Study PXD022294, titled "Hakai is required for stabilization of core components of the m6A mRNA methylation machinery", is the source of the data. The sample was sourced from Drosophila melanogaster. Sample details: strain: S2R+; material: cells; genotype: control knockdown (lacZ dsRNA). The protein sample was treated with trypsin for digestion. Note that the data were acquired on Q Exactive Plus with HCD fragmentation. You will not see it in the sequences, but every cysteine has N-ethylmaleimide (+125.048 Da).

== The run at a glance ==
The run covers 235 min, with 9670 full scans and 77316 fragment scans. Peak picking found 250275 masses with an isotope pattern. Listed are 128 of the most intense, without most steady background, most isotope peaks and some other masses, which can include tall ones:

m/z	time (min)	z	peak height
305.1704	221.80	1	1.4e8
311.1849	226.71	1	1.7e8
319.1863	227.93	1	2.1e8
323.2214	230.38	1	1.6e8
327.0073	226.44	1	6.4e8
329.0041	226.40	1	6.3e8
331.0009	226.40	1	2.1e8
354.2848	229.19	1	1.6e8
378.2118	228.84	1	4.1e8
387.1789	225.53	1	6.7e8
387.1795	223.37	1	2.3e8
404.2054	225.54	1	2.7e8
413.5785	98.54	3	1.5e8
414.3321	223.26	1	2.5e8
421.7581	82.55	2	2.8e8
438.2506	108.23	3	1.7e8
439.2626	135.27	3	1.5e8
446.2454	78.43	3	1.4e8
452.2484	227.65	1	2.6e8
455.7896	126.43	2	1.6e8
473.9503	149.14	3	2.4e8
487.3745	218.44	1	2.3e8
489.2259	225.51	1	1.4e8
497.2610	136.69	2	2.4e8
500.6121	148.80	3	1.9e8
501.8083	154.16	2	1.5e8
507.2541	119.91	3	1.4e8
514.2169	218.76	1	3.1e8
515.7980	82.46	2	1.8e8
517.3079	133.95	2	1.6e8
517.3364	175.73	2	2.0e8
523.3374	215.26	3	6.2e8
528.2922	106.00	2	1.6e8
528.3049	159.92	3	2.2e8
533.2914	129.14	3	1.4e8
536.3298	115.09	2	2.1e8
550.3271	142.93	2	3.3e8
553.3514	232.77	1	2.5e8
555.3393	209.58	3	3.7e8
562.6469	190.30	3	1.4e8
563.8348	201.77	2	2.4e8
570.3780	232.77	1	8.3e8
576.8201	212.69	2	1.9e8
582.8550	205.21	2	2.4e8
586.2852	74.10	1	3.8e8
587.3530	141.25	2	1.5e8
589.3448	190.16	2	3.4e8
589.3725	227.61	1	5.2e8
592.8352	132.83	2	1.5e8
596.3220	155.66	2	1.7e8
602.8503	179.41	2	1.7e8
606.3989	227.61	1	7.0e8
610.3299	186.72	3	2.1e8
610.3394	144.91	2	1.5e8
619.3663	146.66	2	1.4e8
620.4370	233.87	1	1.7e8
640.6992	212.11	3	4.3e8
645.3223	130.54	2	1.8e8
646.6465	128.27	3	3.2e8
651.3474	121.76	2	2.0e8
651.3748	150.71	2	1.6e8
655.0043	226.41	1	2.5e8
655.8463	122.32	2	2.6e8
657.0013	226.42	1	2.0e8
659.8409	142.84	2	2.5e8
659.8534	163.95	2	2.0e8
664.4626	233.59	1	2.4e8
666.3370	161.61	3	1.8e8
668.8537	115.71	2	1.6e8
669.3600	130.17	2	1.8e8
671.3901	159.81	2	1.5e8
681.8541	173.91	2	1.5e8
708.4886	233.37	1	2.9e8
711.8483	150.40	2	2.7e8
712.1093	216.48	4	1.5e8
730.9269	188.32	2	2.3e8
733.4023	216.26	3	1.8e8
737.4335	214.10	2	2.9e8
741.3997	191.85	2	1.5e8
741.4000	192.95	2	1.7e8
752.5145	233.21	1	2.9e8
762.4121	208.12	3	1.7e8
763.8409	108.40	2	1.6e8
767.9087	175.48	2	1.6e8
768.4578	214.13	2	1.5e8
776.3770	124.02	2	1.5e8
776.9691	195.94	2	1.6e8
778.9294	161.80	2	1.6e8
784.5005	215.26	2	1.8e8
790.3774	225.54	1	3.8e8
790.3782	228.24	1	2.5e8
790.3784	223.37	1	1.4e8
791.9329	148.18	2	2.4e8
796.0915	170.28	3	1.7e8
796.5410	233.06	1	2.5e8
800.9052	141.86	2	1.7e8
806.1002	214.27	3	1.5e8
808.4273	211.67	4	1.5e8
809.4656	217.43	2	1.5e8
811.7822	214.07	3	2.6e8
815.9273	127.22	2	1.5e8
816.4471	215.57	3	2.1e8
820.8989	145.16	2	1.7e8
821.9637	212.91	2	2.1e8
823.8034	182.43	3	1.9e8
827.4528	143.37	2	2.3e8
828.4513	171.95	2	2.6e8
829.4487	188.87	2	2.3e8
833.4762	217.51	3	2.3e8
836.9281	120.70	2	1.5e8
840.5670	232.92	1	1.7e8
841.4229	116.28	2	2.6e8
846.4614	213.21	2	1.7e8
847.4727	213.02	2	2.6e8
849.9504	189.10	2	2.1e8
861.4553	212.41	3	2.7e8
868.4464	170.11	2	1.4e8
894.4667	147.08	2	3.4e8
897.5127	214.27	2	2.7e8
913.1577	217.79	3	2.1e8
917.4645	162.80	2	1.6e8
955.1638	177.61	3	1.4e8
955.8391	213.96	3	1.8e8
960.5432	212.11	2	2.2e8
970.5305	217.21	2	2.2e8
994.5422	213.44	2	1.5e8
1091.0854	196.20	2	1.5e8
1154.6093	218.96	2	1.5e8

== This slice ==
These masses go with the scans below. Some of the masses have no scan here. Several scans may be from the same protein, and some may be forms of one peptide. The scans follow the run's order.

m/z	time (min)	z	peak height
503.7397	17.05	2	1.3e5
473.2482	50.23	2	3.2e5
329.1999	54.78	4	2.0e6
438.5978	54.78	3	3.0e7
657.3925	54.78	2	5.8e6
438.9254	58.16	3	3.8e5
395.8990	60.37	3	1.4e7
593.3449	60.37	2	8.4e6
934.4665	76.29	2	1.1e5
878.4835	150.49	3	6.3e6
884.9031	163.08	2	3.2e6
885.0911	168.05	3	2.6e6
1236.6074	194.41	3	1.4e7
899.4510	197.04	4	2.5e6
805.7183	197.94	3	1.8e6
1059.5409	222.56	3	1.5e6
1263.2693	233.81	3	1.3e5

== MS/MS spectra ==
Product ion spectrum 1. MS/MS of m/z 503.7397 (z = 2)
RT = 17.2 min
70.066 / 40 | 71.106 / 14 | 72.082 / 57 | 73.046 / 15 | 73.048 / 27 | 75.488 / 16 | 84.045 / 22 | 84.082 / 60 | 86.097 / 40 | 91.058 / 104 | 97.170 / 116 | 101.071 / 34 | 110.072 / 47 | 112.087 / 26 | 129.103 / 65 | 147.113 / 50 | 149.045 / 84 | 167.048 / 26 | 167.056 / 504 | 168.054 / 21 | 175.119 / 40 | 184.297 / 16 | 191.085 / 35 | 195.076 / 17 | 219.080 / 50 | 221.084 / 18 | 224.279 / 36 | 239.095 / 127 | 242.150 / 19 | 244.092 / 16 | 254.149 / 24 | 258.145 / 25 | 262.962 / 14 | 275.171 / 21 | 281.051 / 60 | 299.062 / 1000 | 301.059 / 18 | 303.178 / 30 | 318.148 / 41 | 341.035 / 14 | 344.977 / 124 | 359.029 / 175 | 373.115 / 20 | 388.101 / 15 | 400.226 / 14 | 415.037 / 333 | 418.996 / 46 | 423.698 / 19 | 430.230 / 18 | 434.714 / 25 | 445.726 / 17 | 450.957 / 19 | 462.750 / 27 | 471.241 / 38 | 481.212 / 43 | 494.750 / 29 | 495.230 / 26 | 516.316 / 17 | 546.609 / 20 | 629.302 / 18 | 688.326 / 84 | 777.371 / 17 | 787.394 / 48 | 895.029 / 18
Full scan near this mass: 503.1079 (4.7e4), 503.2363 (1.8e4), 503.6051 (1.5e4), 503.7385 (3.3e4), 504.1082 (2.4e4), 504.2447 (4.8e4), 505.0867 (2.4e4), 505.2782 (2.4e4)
Annotation: -
Best candidate: no peptide assigned

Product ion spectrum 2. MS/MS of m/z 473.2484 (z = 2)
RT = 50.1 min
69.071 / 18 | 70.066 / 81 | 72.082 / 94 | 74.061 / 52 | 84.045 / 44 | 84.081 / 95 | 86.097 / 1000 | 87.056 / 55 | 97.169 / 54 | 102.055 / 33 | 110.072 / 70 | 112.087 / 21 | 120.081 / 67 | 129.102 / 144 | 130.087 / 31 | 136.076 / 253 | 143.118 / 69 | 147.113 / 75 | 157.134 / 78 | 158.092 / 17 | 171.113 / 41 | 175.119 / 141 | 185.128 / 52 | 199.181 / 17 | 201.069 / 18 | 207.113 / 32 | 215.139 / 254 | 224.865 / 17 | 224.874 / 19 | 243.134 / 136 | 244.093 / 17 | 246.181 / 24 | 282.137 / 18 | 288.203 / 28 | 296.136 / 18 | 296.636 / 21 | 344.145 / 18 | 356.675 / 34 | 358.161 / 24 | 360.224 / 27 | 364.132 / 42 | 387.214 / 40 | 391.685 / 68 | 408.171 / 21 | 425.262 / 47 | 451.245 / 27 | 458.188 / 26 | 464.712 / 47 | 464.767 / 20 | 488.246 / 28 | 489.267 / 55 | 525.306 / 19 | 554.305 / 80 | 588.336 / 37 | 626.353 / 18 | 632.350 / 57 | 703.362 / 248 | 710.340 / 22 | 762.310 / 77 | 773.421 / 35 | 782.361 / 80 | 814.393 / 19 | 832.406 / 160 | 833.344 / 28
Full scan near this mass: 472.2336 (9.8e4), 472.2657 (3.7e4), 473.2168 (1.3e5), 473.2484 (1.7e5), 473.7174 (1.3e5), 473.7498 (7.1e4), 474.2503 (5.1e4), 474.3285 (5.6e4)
Annotation: 147.113 (y1 +K), 246.181 (y2 +V), 360.224 (y3 +N), 489.267 (y4 +E), 588.336 (y5 +V), 703.362 (y6 +D), 832.406 (y7 +E), 243.134 (b2 +IE), 358.161 (b3 +D), 129.102 (y1-H2O), 130.087 (y1-NH3), 814.393 (y7-H2O), 782.361 (b7-NH3), 215.139 (a2), 244.093 (EN internal), 344.145 (EDV internal), 458.188 (DVEN internal), 72.082 (imm. V), 84.045 (imm. E-H2O), 84.081 (imm. K-NH3), 86.097 (imm. L/I), 87.056 (imm. N), 102.055 (imm. E)
Best candidate: IEDVENVK - 99%
Protein: Dodeca-satellite-binding protein 1, isoform A (Dp1, Q7KN75)

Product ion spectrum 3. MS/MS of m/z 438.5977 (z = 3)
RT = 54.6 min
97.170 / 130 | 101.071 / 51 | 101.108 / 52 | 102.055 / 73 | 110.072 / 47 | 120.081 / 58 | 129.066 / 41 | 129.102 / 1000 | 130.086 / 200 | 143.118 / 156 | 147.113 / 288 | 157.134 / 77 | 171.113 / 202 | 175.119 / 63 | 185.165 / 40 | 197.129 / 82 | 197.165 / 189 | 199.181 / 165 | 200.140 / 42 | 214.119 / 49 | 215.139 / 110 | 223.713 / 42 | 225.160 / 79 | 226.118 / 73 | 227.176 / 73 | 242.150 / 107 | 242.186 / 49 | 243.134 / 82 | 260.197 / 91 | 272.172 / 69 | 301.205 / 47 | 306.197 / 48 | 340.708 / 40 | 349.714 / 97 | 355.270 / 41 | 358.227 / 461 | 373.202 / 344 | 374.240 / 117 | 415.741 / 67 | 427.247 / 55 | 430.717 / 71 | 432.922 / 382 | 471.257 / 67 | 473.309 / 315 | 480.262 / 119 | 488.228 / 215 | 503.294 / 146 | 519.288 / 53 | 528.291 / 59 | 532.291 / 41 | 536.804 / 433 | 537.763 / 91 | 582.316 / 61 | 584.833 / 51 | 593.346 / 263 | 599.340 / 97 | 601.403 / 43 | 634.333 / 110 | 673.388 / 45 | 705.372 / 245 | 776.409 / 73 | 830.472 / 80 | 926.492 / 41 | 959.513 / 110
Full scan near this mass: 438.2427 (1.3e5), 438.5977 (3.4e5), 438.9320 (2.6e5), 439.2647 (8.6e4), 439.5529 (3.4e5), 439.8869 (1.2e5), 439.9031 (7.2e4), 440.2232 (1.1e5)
Annotation: 147.113 (y1 +K), 260.197 (y2 +I), 374.240 (y3 +N), 473.309 (y4 +V), 601.403 (y5 +K), 301.205 (y5++), 358.227 (y6++ +N), 830.472 (y7 +D), 415.741 (y7++), 959.513 (y8 +E), 480.262 (y8++), 536.804 (y9++ +I), 593.346 (y10++ +I), 242.186 (b2 +KI), 355.270 (b3 +I), 599.340 (b5 +ED), 129.102 (y1-H2O), 130.086 (y1-NH3), 349.714 (y6-NH3++), 471.257 (y8-H2O++), 528.291 (y9-NH3++), 584.833 (y10-NH3++), 225.160 (b2-NH3), 582.316 (b5-NH3), 519.288 (b9-NH3++), 101.108 (a1), 432.922 (precursor-NH3+++), 199.181 (II-CO internal), 214.119 (VN internal), 215.139 (IE-CO internal), 227.176 (II internal), 243.134 (IE internal), 102.055 (imm. E)
Best candidate: KIIEDNKVNIK - 99%
Protein: Dodeca-satellite-binding protein 1, isoform A (Dp1, Q7KN75)

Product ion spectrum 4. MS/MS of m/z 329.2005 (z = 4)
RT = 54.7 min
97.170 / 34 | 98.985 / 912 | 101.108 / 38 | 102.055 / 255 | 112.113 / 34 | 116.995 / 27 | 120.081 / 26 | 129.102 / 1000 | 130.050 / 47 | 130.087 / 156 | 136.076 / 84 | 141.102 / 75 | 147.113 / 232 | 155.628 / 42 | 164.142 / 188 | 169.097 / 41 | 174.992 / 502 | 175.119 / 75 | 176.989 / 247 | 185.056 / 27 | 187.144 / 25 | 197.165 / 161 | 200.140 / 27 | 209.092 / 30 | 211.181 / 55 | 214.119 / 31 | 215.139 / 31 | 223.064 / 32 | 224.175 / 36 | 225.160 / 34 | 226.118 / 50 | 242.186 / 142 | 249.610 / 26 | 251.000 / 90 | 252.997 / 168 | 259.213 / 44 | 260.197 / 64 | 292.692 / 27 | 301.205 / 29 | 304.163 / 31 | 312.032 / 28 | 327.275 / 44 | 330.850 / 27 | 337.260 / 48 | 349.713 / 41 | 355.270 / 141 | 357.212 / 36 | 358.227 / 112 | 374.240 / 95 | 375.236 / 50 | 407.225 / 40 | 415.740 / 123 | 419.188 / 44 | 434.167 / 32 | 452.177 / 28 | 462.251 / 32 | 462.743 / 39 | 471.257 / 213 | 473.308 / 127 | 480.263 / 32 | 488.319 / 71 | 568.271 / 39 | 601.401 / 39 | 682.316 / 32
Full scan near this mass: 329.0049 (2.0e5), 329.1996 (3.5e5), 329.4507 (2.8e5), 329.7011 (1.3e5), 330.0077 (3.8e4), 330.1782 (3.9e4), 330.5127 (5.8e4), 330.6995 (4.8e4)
Same neutral mass as scan 3, in a different charge state and at about the same time. Shared peaks include scan 3's y2, y3, y4, y5, y5++, y6++, y7++ and y8++.
Annotation: 147.113 (y1 +K), 260.197 (y2 +I), 374.240 (y3 +N), 473.308 (y4 +V), 601.401 (y5 +K), 301.205 (y5++), 358.227 (y6++ +N), 415.740 (y7++ +D), 480.263 (y8++ +E), 242.186 (b2 +KI), 355.270 (b3 +I), 129.102 (y1-H2O), 130.087 (y1-NH3), 357.212 (y3-NH3), 292.692 (y5-NH3++), 349.713 (y6-NH3++), 407.225 (y7-NH3++), 471.257 (y8-H2O++), 224.175 (b2-H2O), 225.160 (b2-NH3), 337.260 (b3-H2O), 101.108 (a1), 327.275 (a3), 102.055 (imm. E)
Best candidate: KIIEDNKVNIK - 99%
Protein: Dodeca-satellite-binding protein 1, isoform A (Dp1, Q7KN75)

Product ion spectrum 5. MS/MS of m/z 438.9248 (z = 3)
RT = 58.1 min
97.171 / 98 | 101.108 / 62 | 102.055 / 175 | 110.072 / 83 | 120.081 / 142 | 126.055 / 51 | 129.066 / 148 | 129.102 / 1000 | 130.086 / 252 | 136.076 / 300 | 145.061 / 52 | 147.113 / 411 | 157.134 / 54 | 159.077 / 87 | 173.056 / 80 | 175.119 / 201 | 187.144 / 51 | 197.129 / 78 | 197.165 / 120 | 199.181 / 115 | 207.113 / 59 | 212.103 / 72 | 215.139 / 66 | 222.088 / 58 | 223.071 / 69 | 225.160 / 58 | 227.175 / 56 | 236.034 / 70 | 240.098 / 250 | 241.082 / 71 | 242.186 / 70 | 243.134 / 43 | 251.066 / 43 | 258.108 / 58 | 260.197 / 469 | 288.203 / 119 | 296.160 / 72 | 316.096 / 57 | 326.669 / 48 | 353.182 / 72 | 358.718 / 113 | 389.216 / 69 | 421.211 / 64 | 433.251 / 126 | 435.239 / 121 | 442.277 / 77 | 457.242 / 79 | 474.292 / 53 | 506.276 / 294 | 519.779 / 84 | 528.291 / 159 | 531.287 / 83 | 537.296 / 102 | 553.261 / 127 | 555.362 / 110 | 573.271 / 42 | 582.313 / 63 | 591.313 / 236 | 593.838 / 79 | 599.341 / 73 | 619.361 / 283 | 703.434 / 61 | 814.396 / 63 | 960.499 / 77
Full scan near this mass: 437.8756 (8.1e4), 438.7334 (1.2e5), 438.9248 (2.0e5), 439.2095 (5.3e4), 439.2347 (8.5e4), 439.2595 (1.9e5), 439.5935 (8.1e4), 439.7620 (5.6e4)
Against scan 4, this peptide measures about 0.98 Da heavier. Recurring here: scan 4's b2, y1 and y2. Shifted by that mass, divided by the ion's charge: scan 4's y4 to 474.292, y6++ to 358.718.
Annotation: 147.113 (y1 +K), 260.197 (y2 +I), 474.292 (y4 +VN(+0.98)), 358.718 (y6++ +NK), 960.499 (y8 +ED), 537.296 (y9++ +I), 593.838 (y10++ +I), 242.186 (b2 +KI), 599.341 (b5 +IED), 528.291 (b9++), 129.102 (y1-H2O), 130.086 (y1-NH3), 225.160 (b2-NH3), 582.313 (b5-NH3), 519.779 (b9-NH3++), 101.108 (a1), 433.251 (precursor-NH3+++), 457.242 (DNKV internal), 102.055 (imm. E)
Best candidate: KIIEDNKVN(+0.98)IK - 98%
Protein: Dodeca-satellite-binding protein 1, isoform A (Dp1, Q7KN75)

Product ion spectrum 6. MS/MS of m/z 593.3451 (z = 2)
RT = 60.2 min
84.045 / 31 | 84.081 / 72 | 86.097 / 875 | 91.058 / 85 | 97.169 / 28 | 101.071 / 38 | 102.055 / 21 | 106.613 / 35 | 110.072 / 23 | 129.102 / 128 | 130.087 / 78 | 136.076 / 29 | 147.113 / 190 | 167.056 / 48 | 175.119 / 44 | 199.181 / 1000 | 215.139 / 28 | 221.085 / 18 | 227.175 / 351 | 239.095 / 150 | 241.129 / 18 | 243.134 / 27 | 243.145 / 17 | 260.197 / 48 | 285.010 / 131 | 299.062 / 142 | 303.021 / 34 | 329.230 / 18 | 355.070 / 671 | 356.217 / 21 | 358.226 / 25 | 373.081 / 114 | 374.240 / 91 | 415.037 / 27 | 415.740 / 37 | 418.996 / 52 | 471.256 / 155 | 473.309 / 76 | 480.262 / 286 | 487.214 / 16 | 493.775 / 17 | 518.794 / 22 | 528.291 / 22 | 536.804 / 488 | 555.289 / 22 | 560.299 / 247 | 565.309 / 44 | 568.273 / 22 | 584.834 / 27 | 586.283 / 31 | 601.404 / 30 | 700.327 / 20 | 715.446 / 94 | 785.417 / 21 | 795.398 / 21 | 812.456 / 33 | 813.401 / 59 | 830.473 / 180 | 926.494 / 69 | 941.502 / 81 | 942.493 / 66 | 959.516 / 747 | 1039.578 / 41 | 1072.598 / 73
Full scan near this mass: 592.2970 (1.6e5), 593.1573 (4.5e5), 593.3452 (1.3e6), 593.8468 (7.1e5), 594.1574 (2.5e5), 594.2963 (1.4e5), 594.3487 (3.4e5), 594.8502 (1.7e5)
Relative to scan 3, the neutral mass is about 128.10 Da lighter. Shared peaks include scan 3's y4, y5, y6++, y7, y7++, y8, y8++ and y9++. Moved by the same mass: scan 3's b3 to 227.175 (b2 here).
Annotation: 147.113 (y1 +K), 260.197 (y2 +I), 374.240 (y3 +N), 473.309 (y4 +V), 601.404 (y5 +K), 715.446 (y6 +N), 358.226 (y6++), 830.473 (y7 +D), 415.740 (y7++), 959.516 (y8 +E), 480.262 (y8++), 1072.598 (y9 +I), 536.804 (y9++), 227.175 (b2 +II), 356.217 (b3 +E), 812.456 (b7), 926.494 (b8 +N), 1039.578 (b9 +I), 129.102 (y1-H2O), 130.087 (y1-NH3), 941.502 (y8-H2O), 942.493 (y8-NH3), 471.256 (y8-H2O++), 528.291 (y9-NH3++), 199.181 (a2), 584.834 (precursor-NH3++), 215.139 (IE-CO internal), 243.134 (IE internal), 243.145 (NK internal), 487.214 (EDNK internal), 84.045 (imm. E-H2O), 84.081 (imm. K-NH3), 86.097 (imm. L/I), 102.055 (imm. E)
Best candidate: IIEDNKVNIK - 99%
Protein: Dodeca-satellite-binding protein 1, isoform A (Dp1, Q7KN75)

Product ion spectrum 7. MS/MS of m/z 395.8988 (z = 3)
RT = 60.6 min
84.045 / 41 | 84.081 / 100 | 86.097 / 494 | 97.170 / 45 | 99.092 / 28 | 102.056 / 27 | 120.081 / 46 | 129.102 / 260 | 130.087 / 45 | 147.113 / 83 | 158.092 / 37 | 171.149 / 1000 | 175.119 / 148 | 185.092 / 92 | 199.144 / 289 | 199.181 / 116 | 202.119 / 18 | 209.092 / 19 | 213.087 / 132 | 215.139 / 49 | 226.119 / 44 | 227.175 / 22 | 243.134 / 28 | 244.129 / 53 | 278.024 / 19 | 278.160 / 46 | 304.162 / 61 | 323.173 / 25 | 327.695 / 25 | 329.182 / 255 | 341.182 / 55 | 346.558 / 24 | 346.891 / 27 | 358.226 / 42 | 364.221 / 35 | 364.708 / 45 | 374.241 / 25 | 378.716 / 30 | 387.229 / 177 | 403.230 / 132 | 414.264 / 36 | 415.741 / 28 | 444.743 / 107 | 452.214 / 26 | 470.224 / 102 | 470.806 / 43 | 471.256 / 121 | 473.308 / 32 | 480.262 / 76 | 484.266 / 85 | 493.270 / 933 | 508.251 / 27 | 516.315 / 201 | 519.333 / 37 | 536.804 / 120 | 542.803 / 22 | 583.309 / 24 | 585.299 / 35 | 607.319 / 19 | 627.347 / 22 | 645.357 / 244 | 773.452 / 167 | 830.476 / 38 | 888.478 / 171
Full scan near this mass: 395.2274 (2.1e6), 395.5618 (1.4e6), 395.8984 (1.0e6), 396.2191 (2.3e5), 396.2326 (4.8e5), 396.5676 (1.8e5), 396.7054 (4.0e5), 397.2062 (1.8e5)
Same neutral mass as scan 6, at another charge and at about the same time. Shared peaks include scan 6's y1, y3, y4, y6++, y7, y7++, y8++ and y9++.
Annotation: 147.113 (y1 +K), 374.241 (y3 +NI), 473.308 (y4 +V), 358.226 (y6++ +NK), 830.476 (y7 +D), 415.741 (y7++), 480.262 (y8++ +E), 536.804 (y9++ +I), 227.175 (b2 +II), 129.102 (y1-H2O), 130.087 (y1-NH3), 471.256 (y8-H2O++), 199.181 (a2), 84.045 (imm. E-H2O), 84.081 (imm. K-NH3), 86.097 (imm. L/I), 102.056 (imm. E)
Best candidate: IIEDNKVNIK - 99%
Protein: Dodeca-satellite-binding protein 1, isoform A (Dp1, Q7KN75)

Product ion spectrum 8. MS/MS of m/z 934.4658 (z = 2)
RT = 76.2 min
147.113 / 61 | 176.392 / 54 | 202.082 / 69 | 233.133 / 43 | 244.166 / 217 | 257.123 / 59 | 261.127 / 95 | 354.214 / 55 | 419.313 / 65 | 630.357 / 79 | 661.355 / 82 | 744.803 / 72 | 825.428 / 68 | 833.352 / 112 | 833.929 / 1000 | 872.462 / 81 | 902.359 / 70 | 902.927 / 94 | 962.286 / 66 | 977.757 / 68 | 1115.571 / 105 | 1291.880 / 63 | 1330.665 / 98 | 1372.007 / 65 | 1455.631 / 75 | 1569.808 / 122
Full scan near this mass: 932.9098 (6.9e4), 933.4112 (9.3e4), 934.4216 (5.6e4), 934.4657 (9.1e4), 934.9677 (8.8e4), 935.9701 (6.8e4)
Annotation: 630.357 (y6), 872.462 (y9 +GAN), 1115.571 (y12 +GSV), 1330.665 (y15 +SGA), 1569.808 (y18 +PAA), 833.929 (y19++ +P), 202.082 (b2 +SN), 825.428 (y19-NH3++)
Best candidate: SNPPAASGAGSVGANPTASVR - 90%
Protein: F-box/WD repeat-containing protein 7 (ago, Q9VZF4)

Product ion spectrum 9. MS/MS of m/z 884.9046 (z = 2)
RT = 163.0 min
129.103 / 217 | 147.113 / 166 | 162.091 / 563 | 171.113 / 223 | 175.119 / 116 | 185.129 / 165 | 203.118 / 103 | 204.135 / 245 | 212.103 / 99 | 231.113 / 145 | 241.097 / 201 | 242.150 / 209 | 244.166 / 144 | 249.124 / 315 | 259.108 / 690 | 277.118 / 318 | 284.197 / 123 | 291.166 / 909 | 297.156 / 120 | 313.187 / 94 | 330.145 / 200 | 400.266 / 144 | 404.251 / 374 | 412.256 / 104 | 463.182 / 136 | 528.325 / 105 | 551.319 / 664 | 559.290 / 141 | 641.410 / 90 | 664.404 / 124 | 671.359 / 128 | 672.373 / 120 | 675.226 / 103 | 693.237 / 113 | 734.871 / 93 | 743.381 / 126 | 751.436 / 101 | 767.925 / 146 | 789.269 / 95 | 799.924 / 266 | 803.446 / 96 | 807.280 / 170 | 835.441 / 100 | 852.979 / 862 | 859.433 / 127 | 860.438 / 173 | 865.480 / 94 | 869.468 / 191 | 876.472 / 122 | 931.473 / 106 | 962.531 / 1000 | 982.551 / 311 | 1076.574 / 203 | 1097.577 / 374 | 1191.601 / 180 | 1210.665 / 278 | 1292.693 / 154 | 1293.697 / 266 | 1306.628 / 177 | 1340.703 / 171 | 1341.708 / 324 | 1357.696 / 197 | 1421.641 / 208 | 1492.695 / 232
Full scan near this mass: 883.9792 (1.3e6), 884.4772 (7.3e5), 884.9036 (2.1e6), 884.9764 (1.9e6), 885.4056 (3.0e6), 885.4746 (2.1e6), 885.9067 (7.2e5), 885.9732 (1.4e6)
Annotation: 147.113 (y1 +K), 204.135 (y2 +G), 291.166 (y3 +S), 404.251 (y4 +I), 551.319 (y5 +F), 664.404 (y6 +I), 751.436 (y7 +S), 865.480 (y8 +N), 962.531 (y9 +P), 1076.574 (y10 +N), 1191.601 (y11 +D), 1306.628 (y12 +D), 1492.695 (y14 +AD), 277.118 (b2 +(+42.01)-FS), 463.182 (b4 +AD), 693.237 (b6 +DD), 807.280 (b7 +N), 129.103 (y1-H2O), 259.108 (b2-H2O), 330.145 (b3-H2O), 675.226 (b6-H2O), 789.269 (b7-H2O), 162.091 (a1), 249.124 (a2), 212.103 (NP internal), 559.290 (PNSIF internal), 672.373 (PNSIFI internal)
Best candidate: (+42.01)-FSADDDNPNSIFISGK - 70%
Protein: Dodeca-satellite-binding protein 1, isoform A (Dp1, Q7KN75), if the peptide is right

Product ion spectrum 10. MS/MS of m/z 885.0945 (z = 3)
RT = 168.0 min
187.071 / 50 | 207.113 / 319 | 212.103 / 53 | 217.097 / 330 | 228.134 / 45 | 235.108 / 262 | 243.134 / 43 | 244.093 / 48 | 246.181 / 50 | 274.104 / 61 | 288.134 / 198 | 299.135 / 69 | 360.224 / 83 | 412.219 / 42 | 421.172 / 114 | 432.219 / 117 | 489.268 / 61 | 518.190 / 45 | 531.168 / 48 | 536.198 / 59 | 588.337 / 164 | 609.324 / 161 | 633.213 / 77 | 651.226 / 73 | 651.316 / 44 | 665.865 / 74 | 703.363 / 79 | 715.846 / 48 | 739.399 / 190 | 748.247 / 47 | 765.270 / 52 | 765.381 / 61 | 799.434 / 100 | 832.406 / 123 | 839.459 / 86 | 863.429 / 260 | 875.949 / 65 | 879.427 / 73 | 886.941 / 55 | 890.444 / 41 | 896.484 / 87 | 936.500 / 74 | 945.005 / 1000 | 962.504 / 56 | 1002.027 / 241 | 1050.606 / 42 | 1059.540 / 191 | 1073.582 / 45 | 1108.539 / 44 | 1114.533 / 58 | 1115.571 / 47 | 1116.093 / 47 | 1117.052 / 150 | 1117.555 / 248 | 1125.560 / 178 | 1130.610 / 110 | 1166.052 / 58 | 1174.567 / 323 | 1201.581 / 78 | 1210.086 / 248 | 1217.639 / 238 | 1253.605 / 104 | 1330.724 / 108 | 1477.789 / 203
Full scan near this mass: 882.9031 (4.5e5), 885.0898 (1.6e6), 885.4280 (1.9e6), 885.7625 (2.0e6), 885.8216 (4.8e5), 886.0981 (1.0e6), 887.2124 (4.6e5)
Compared with scan 2, the neutral mass is about 1707.78 Da heavier. Shared peaks include scan 2's y2, y3, y4, y5, y6 and y7.
Annotation: 246.181 (y2 +VK), 360.224 (y3 +N), 489.268 (y4 +E), 588.337 (y5 +V), 703.363 (y6 +D), 832.406 (y7 +E), 1073.582 (y9 +KI), 1130.610 (y10 +G), 1217.639 (y11 +S), 609.324 (y11++), 1330.724 (y12 +I), 665.865 (y12++), 1477.789 (y13 +F), 739.399 (y13++), 839.459 (y15++ +SI), 896.484 (y16++ +N), 945.005 (y17++ +P), 1002.027 (y18++ +N), 1059.540 (y19++ +D), 1117.052 (y20++ +D), 1174.567 (y21++ +D), 1210.086 (y22++ +A), 1253.605 (y23++ +S), 235.108 (b2 +FS), 421.172 (b4 +AD), 536.198 (b5 +D), 651.226 (b6 +D), 765.270 (b7 +N), 936.500 (y17-NH3++), 1108.539 (y20-NH3++), 1166.052 (y21-NH3++), 1201.581 (y22-NH3++), 217.097 (b2-H2O), 288.134 (b3-H2O), 518.190 (b5-H2O), 633.213 (b6-H2O), 748.247 (b7-NH3), 207.113 (a2), 187.071 (AD internal), 212.103 (NP internal), 243.134 (IE internal), 244.093 (EN internal), 274.104 (SAD internal), 299.135 (PNS internal), 412.219 (PNSI internal), 1117.555 (y20++ M+1)
Best candidate: FSADDDNPNSIFISGKIEDVENVK - 99%
Protein: Dodeca-satellite-binding protein 1, isoform A (Dp1, Q7KN75)

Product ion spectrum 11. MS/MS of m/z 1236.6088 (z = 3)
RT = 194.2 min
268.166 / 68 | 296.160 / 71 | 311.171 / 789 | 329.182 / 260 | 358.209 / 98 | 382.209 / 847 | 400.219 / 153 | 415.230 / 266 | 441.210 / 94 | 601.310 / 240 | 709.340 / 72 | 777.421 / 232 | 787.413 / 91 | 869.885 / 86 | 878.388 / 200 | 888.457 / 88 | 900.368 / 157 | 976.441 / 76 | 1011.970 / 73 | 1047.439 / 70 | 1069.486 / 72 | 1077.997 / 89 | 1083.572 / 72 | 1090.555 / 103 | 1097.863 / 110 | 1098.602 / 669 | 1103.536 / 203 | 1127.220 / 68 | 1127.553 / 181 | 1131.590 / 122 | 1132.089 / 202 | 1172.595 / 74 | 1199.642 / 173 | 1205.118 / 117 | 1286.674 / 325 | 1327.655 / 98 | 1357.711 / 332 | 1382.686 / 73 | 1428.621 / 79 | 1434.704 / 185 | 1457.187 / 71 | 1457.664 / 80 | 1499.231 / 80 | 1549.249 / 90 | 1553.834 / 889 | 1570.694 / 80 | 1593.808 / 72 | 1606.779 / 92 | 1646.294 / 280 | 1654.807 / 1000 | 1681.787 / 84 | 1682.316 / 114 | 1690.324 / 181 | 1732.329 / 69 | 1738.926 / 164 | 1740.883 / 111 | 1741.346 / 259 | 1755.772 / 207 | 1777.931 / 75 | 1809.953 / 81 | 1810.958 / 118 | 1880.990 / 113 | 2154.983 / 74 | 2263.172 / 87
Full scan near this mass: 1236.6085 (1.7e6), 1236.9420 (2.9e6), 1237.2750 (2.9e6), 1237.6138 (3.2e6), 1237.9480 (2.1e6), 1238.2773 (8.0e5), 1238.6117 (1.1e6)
Annotation: 358.209 (y3 +PKN), 415.230 (y4 +G), 601.310 (y5 +W), 787.413 (y7 +SV), 888.457 (y8 +T), 1098.602 (y10 +PI), 1199.642 (y11 +T), 1286.674 (y12 +S), 1357.711 (y13 +A), 1553.834 (y15 +PV), 777.421 (y15++), 1738.926 (y18 +GGA), 1809.953 (y19 +A), 1880.990 (y20 +A), 1131.590 (y23++ +PHF), 1205.118 (y24++ +F), 1434.704 (y28++), 1549.249 (y30++ +TQ), 1654.807 (y32++ +PN), 1690.324 (y33++ +A), 1127.220 (y33+++), 329.182 (b3 +NLT), 400.219 (b4 +A), 2154.983 (b21), 1077.997 (b21++), 1382.686 (y27-NH3++), 1646.294 (y32-NH3++), 1732.329 (y34-NH3++), 311.171 (b3-H2O), 382.209 (b4-H2O), 1069.486 (b21-NH3++), 268.166 (APV internal), 441.210 (PNTQ internal), 1127.553 (y33+++ M+1), 1132.089 (y23++ M+1), 1810.958 (y19 M+1)
Best candidate: NLTAPNTQSQEDFPHFAAGGAPVASTPITSVWGPKN - 99%
Protein: Dodeca-satellite-binding protein 1, isoform A (Dp1, Q7KN75)

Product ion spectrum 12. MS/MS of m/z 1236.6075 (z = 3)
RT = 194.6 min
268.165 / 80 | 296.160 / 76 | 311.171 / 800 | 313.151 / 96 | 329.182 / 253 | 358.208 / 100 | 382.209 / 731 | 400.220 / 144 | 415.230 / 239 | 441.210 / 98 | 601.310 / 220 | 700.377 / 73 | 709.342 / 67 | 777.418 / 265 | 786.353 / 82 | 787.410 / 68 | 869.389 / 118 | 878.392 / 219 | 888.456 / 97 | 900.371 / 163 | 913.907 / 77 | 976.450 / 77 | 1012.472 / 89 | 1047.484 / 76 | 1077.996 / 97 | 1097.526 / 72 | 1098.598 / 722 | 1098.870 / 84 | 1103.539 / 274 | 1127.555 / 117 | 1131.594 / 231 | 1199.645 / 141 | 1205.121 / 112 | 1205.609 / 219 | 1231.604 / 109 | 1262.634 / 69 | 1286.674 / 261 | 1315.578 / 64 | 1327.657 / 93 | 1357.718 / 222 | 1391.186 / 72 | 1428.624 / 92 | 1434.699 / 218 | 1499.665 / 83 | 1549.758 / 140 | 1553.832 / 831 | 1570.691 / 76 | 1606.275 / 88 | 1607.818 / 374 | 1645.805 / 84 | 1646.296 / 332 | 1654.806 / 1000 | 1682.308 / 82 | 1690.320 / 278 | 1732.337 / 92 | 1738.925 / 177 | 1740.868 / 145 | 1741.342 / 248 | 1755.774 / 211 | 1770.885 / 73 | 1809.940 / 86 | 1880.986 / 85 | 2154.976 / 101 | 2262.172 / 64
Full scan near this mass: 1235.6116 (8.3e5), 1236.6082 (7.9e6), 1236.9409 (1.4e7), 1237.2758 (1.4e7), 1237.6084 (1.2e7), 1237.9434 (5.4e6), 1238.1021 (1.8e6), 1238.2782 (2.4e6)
Same precursor as scan 11 and at about the same time. Shared peaks include scan 11's y18, y19, y20, y23++, y24++, y28++, y32++ and y33++.
Annotation: 358.208 (y3 +PKN), 415.230 (y4 +G), 601.310 (y5 +W), 700.377 (y6 +V), 787.410 (y7 +S), 888.456 (y8 +T), 1098.598 (y10 +PI), 1199.645 (y11 +T), 1286.674 (y12 +S), 1357.718 (y13 +A), 1553.832 (y15 +PV), 777.418 (y15++), 1738.925 (y18 +GGA), 1809.940 (y19 +A), 1880.986 (y20 +A), 2262.172 (y23 +PHF), 1131.594 (y23++), 1205.121 (y24++ +F), 1262.634 (y25++ +D), 1391.186 (y27++ +QE), 1434.699 (y28++ +S), 1606.275 (y31++ +NTQ), 1654.806 (y32++ +P), 1690.320 (y33++ +A), 329.182 (b3 +NLT), 400.220 (b4 +A), 2154.976 (b21), 1077.996 (b21++), 1645.805 (y32-H2O++), 1646.296 (y32-NH3++), 1732.337 (y34-NH3++), 311.171 (b3-H2O), 382.209 (b4-H2O), 976.450 (b18-H2O++), 268.165 (APV internal), 313.151 (PNT internal), 441.210 (PNTQ internal)
Best candidate: NLTAPNTQSQEDFPHFAAGGAPVASTPITSVWGPKN - 99%
Protein: Dodeca-satellite-binding protein 1, isoform A (Dp1, Q7KN75)

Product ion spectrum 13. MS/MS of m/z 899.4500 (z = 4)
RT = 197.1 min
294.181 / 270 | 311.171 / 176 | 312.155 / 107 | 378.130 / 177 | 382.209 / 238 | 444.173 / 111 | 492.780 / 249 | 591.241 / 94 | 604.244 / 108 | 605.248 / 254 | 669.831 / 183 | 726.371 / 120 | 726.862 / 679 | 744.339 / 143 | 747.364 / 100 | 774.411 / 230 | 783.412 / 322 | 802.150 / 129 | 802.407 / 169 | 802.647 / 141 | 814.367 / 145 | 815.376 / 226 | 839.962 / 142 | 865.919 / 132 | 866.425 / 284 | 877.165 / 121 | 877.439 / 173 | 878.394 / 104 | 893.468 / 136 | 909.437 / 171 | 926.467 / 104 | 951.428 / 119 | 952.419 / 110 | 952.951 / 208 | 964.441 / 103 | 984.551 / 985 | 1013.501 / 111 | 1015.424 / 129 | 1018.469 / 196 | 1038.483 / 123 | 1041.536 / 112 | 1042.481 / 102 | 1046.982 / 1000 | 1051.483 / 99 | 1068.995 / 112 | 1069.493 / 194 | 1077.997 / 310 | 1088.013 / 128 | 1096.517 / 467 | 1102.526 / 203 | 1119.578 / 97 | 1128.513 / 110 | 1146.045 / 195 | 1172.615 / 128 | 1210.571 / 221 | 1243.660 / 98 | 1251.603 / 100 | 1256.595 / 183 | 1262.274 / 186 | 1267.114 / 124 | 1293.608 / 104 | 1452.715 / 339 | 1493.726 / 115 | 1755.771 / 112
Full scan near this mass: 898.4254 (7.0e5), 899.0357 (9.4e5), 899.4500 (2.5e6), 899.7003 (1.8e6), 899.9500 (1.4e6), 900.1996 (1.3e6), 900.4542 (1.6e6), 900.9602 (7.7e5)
Annotation: 774.411 (y7), 984.551 (y9 +PI), 492.780 (y9++), 1172.615 (y11 +ST), 1243.660 (y12 +A), 1042.481 (b20++), 1077.997 (b21++ +A), 311.171 (b3-H2O), 312.155 (b3-NH3), 382.209 (b4-H2O), 909.437 (b9-H2O), 1038.483 (b10-NH3), 1068.995 (b21-H2O++), 1069.493 (b21-NH3++), 1452.715 (b29-NH3++)
Best candidate: NLTAPNTQSQEDFPHFAAGGAPVASTPITSVWGPK selected as M+1 - 60%
Protein: Dodeca-satellite-binding protein 1, isoform A (Dp1, Q7KN75), if the peptide is right

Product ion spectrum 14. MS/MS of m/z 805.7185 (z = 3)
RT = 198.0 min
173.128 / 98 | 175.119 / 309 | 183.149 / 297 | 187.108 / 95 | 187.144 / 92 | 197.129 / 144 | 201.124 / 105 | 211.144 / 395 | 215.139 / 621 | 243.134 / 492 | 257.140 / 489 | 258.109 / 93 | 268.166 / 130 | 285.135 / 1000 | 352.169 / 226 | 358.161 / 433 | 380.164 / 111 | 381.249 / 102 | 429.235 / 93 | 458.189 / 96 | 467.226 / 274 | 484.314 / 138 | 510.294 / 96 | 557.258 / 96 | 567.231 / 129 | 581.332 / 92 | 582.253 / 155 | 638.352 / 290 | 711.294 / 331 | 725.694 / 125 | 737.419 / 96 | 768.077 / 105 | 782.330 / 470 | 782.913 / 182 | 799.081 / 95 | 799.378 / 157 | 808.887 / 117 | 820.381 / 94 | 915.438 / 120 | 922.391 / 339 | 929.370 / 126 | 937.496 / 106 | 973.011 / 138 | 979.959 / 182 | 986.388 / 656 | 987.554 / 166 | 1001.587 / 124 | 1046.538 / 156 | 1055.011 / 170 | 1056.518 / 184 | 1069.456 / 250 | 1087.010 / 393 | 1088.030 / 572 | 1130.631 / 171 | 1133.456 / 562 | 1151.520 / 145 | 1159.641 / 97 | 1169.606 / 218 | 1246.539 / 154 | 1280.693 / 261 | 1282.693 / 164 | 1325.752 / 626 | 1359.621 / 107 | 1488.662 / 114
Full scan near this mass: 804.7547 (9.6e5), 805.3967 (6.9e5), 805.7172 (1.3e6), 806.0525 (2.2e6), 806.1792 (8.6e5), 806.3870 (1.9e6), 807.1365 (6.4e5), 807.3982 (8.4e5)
Annotation: 175.119 (y1 +R), 467.226 (y3 +YE), 582.253 (y4 +D), 711.294 (y5 +E), 782.330 (y6 +A), 929.370 (y7 +M(+15.99)), 986.388 (y8 +G), 1133.456 (y9 +F), 567.231 (y9++), 1246.539 (y10 +L), 1359.621 (y11 +L), 1488.662 (y12 +E), 808.887 (y13++ +K), 915.438 (y15++ +NV), 979.959 (y16++ +E), 1087.010 (y18++ +DV), 1151.520 (y19++ +E), 243.134 (b2 +IE), 358.161 (b3 +D), 799.378 (b7), 1056.518 (b9 +KE), 1169.606 (b10 +L), 1282.693 (b11 +L), 922.391 (y8-CH4SO), 1069.456 (y9-CH4SO), 1055.011 (y18-CH4SO++), 215.139 (a2), 458.189 (DVEN internal), 484.314 (KELL internal)
Best candidate: IEDVENVKELLFGM(+15.99)AEDYER - 99%
Protein: Dodeca-satellite-binding protein 1, isoform A (Dp1, Q7KN75)

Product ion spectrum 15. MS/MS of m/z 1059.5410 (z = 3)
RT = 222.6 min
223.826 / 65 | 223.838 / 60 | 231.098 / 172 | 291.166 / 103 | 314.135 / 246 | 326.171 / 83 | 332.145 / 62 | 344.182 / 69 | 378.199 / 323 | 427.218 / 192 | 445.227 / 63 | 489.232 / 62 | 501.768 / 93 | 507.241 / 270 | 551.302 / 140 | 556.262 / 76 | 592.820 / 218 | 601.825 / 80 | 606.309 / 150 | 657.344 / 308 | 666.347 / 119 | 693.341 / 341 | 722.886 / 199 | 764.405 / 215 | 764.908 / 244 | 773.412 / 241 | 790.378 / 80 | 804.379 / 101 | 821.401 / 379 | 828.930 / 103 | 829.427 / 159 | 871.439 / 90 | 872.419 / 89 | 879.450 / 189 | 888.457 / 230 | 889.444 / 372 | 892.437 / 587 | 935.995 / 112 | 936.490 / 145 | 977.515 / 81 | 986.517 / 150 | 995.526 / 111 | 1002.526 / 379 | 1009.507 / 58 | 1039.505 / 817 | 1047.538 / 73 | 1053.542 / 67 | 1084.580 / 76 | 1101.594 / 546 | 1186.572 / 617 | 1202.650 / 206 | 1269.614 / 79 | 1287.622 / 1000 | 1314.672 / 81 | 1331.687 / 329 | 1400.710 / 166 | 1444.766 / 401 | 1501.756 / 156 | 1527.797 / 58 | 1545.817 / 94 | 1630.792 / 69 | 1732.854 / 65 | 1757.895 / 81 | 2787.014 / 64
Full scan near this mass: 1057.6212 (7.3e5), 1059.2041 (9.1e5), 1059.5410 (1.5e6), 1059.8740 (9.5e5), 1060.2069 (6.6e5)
Annotation: -
Best candidate: no peptide assigned

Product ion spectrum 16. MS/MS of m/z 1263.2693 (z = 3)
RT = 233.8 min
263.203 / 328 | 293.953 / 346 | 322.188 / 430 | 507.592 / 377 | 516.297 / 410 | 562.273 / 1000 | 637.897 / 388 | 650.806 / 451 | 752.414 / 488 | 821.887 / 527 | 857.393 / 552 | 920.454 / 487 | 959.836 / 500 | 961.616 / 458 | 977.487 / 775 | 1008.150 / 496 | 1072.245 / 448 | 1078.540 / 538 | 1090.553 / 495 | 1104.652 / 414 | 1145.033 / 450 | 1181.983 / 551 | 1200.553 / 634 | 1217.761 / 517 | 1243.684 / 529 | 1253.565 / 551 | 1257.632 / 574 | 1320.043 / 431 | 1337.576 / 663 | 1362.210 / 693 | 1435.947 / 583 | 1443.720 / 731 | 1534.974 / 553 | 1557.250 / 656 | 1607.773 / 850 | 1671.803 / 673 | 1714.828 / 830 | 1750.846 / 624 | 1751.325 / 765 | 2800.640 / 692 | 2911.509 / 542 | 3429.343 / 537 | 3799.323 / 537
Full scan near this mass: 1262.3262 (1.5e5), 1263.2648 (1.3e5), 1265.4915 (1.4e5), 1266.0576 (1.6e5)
Annotation: -
Best candidate: unknown

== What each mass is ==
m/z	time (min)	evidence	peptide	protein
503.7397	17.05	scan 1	unlabelled	-
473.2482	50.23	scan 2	IEDVENVK	Dp1
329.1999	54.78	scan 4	KIIEDNKVNIK	Dp1
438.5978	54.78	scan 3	KIIEDNKVNIK	Dp1
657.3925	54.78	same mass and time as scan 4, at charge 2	KIIEDNKVNIK	Dp1
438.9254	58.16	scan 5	KIIEDNKVN(+0.98)IK	Dp1
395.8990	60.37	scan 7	IIEDNKVNIK	Dp1
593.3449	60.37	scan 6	IIEDNKVNIK	Dp1
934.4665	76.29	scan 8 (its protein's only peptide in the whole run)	SNPPAASGAGSVGANPTASVR	ago (rests on one peptide)
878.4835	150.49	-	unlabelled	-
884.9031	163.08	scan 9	(+42.01)-FSADDDNPNSIFISGK (uncertain)	Dp1, if the peptide is right
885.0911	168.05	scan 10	FSADDDNPNSIFISGKIEDVENVK	Dp1
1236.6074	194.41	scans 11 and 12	NLTAPNTQSQEDFPHFAAGGAPVASTPITSVWGPKN	Dp1
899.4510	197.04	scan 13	NLTAPNTQSQEDFPHFAAGGAPVASTPITSVWGPK selected as M+1 (uncertain)	Dp1, if the peptide is right
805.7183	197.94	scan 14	IEDVENVKELLFGM(+15.99)AEDYER	Dp1
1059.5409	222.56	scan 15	unlabelled	-
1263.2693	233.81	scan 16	unlabelled	-

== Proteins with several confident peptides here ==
- Scans 2, 3, 4, 5, 6, 7, 10, 11, 12 and 14: 6 peptides of Dodeca-satellite-binding protein 1, isoform A (Dp1, Q7KN75). These scans cover residues 1171-1217 and 1266-1301 of its 1301 residues. Scans 9 and 13 may belong here too.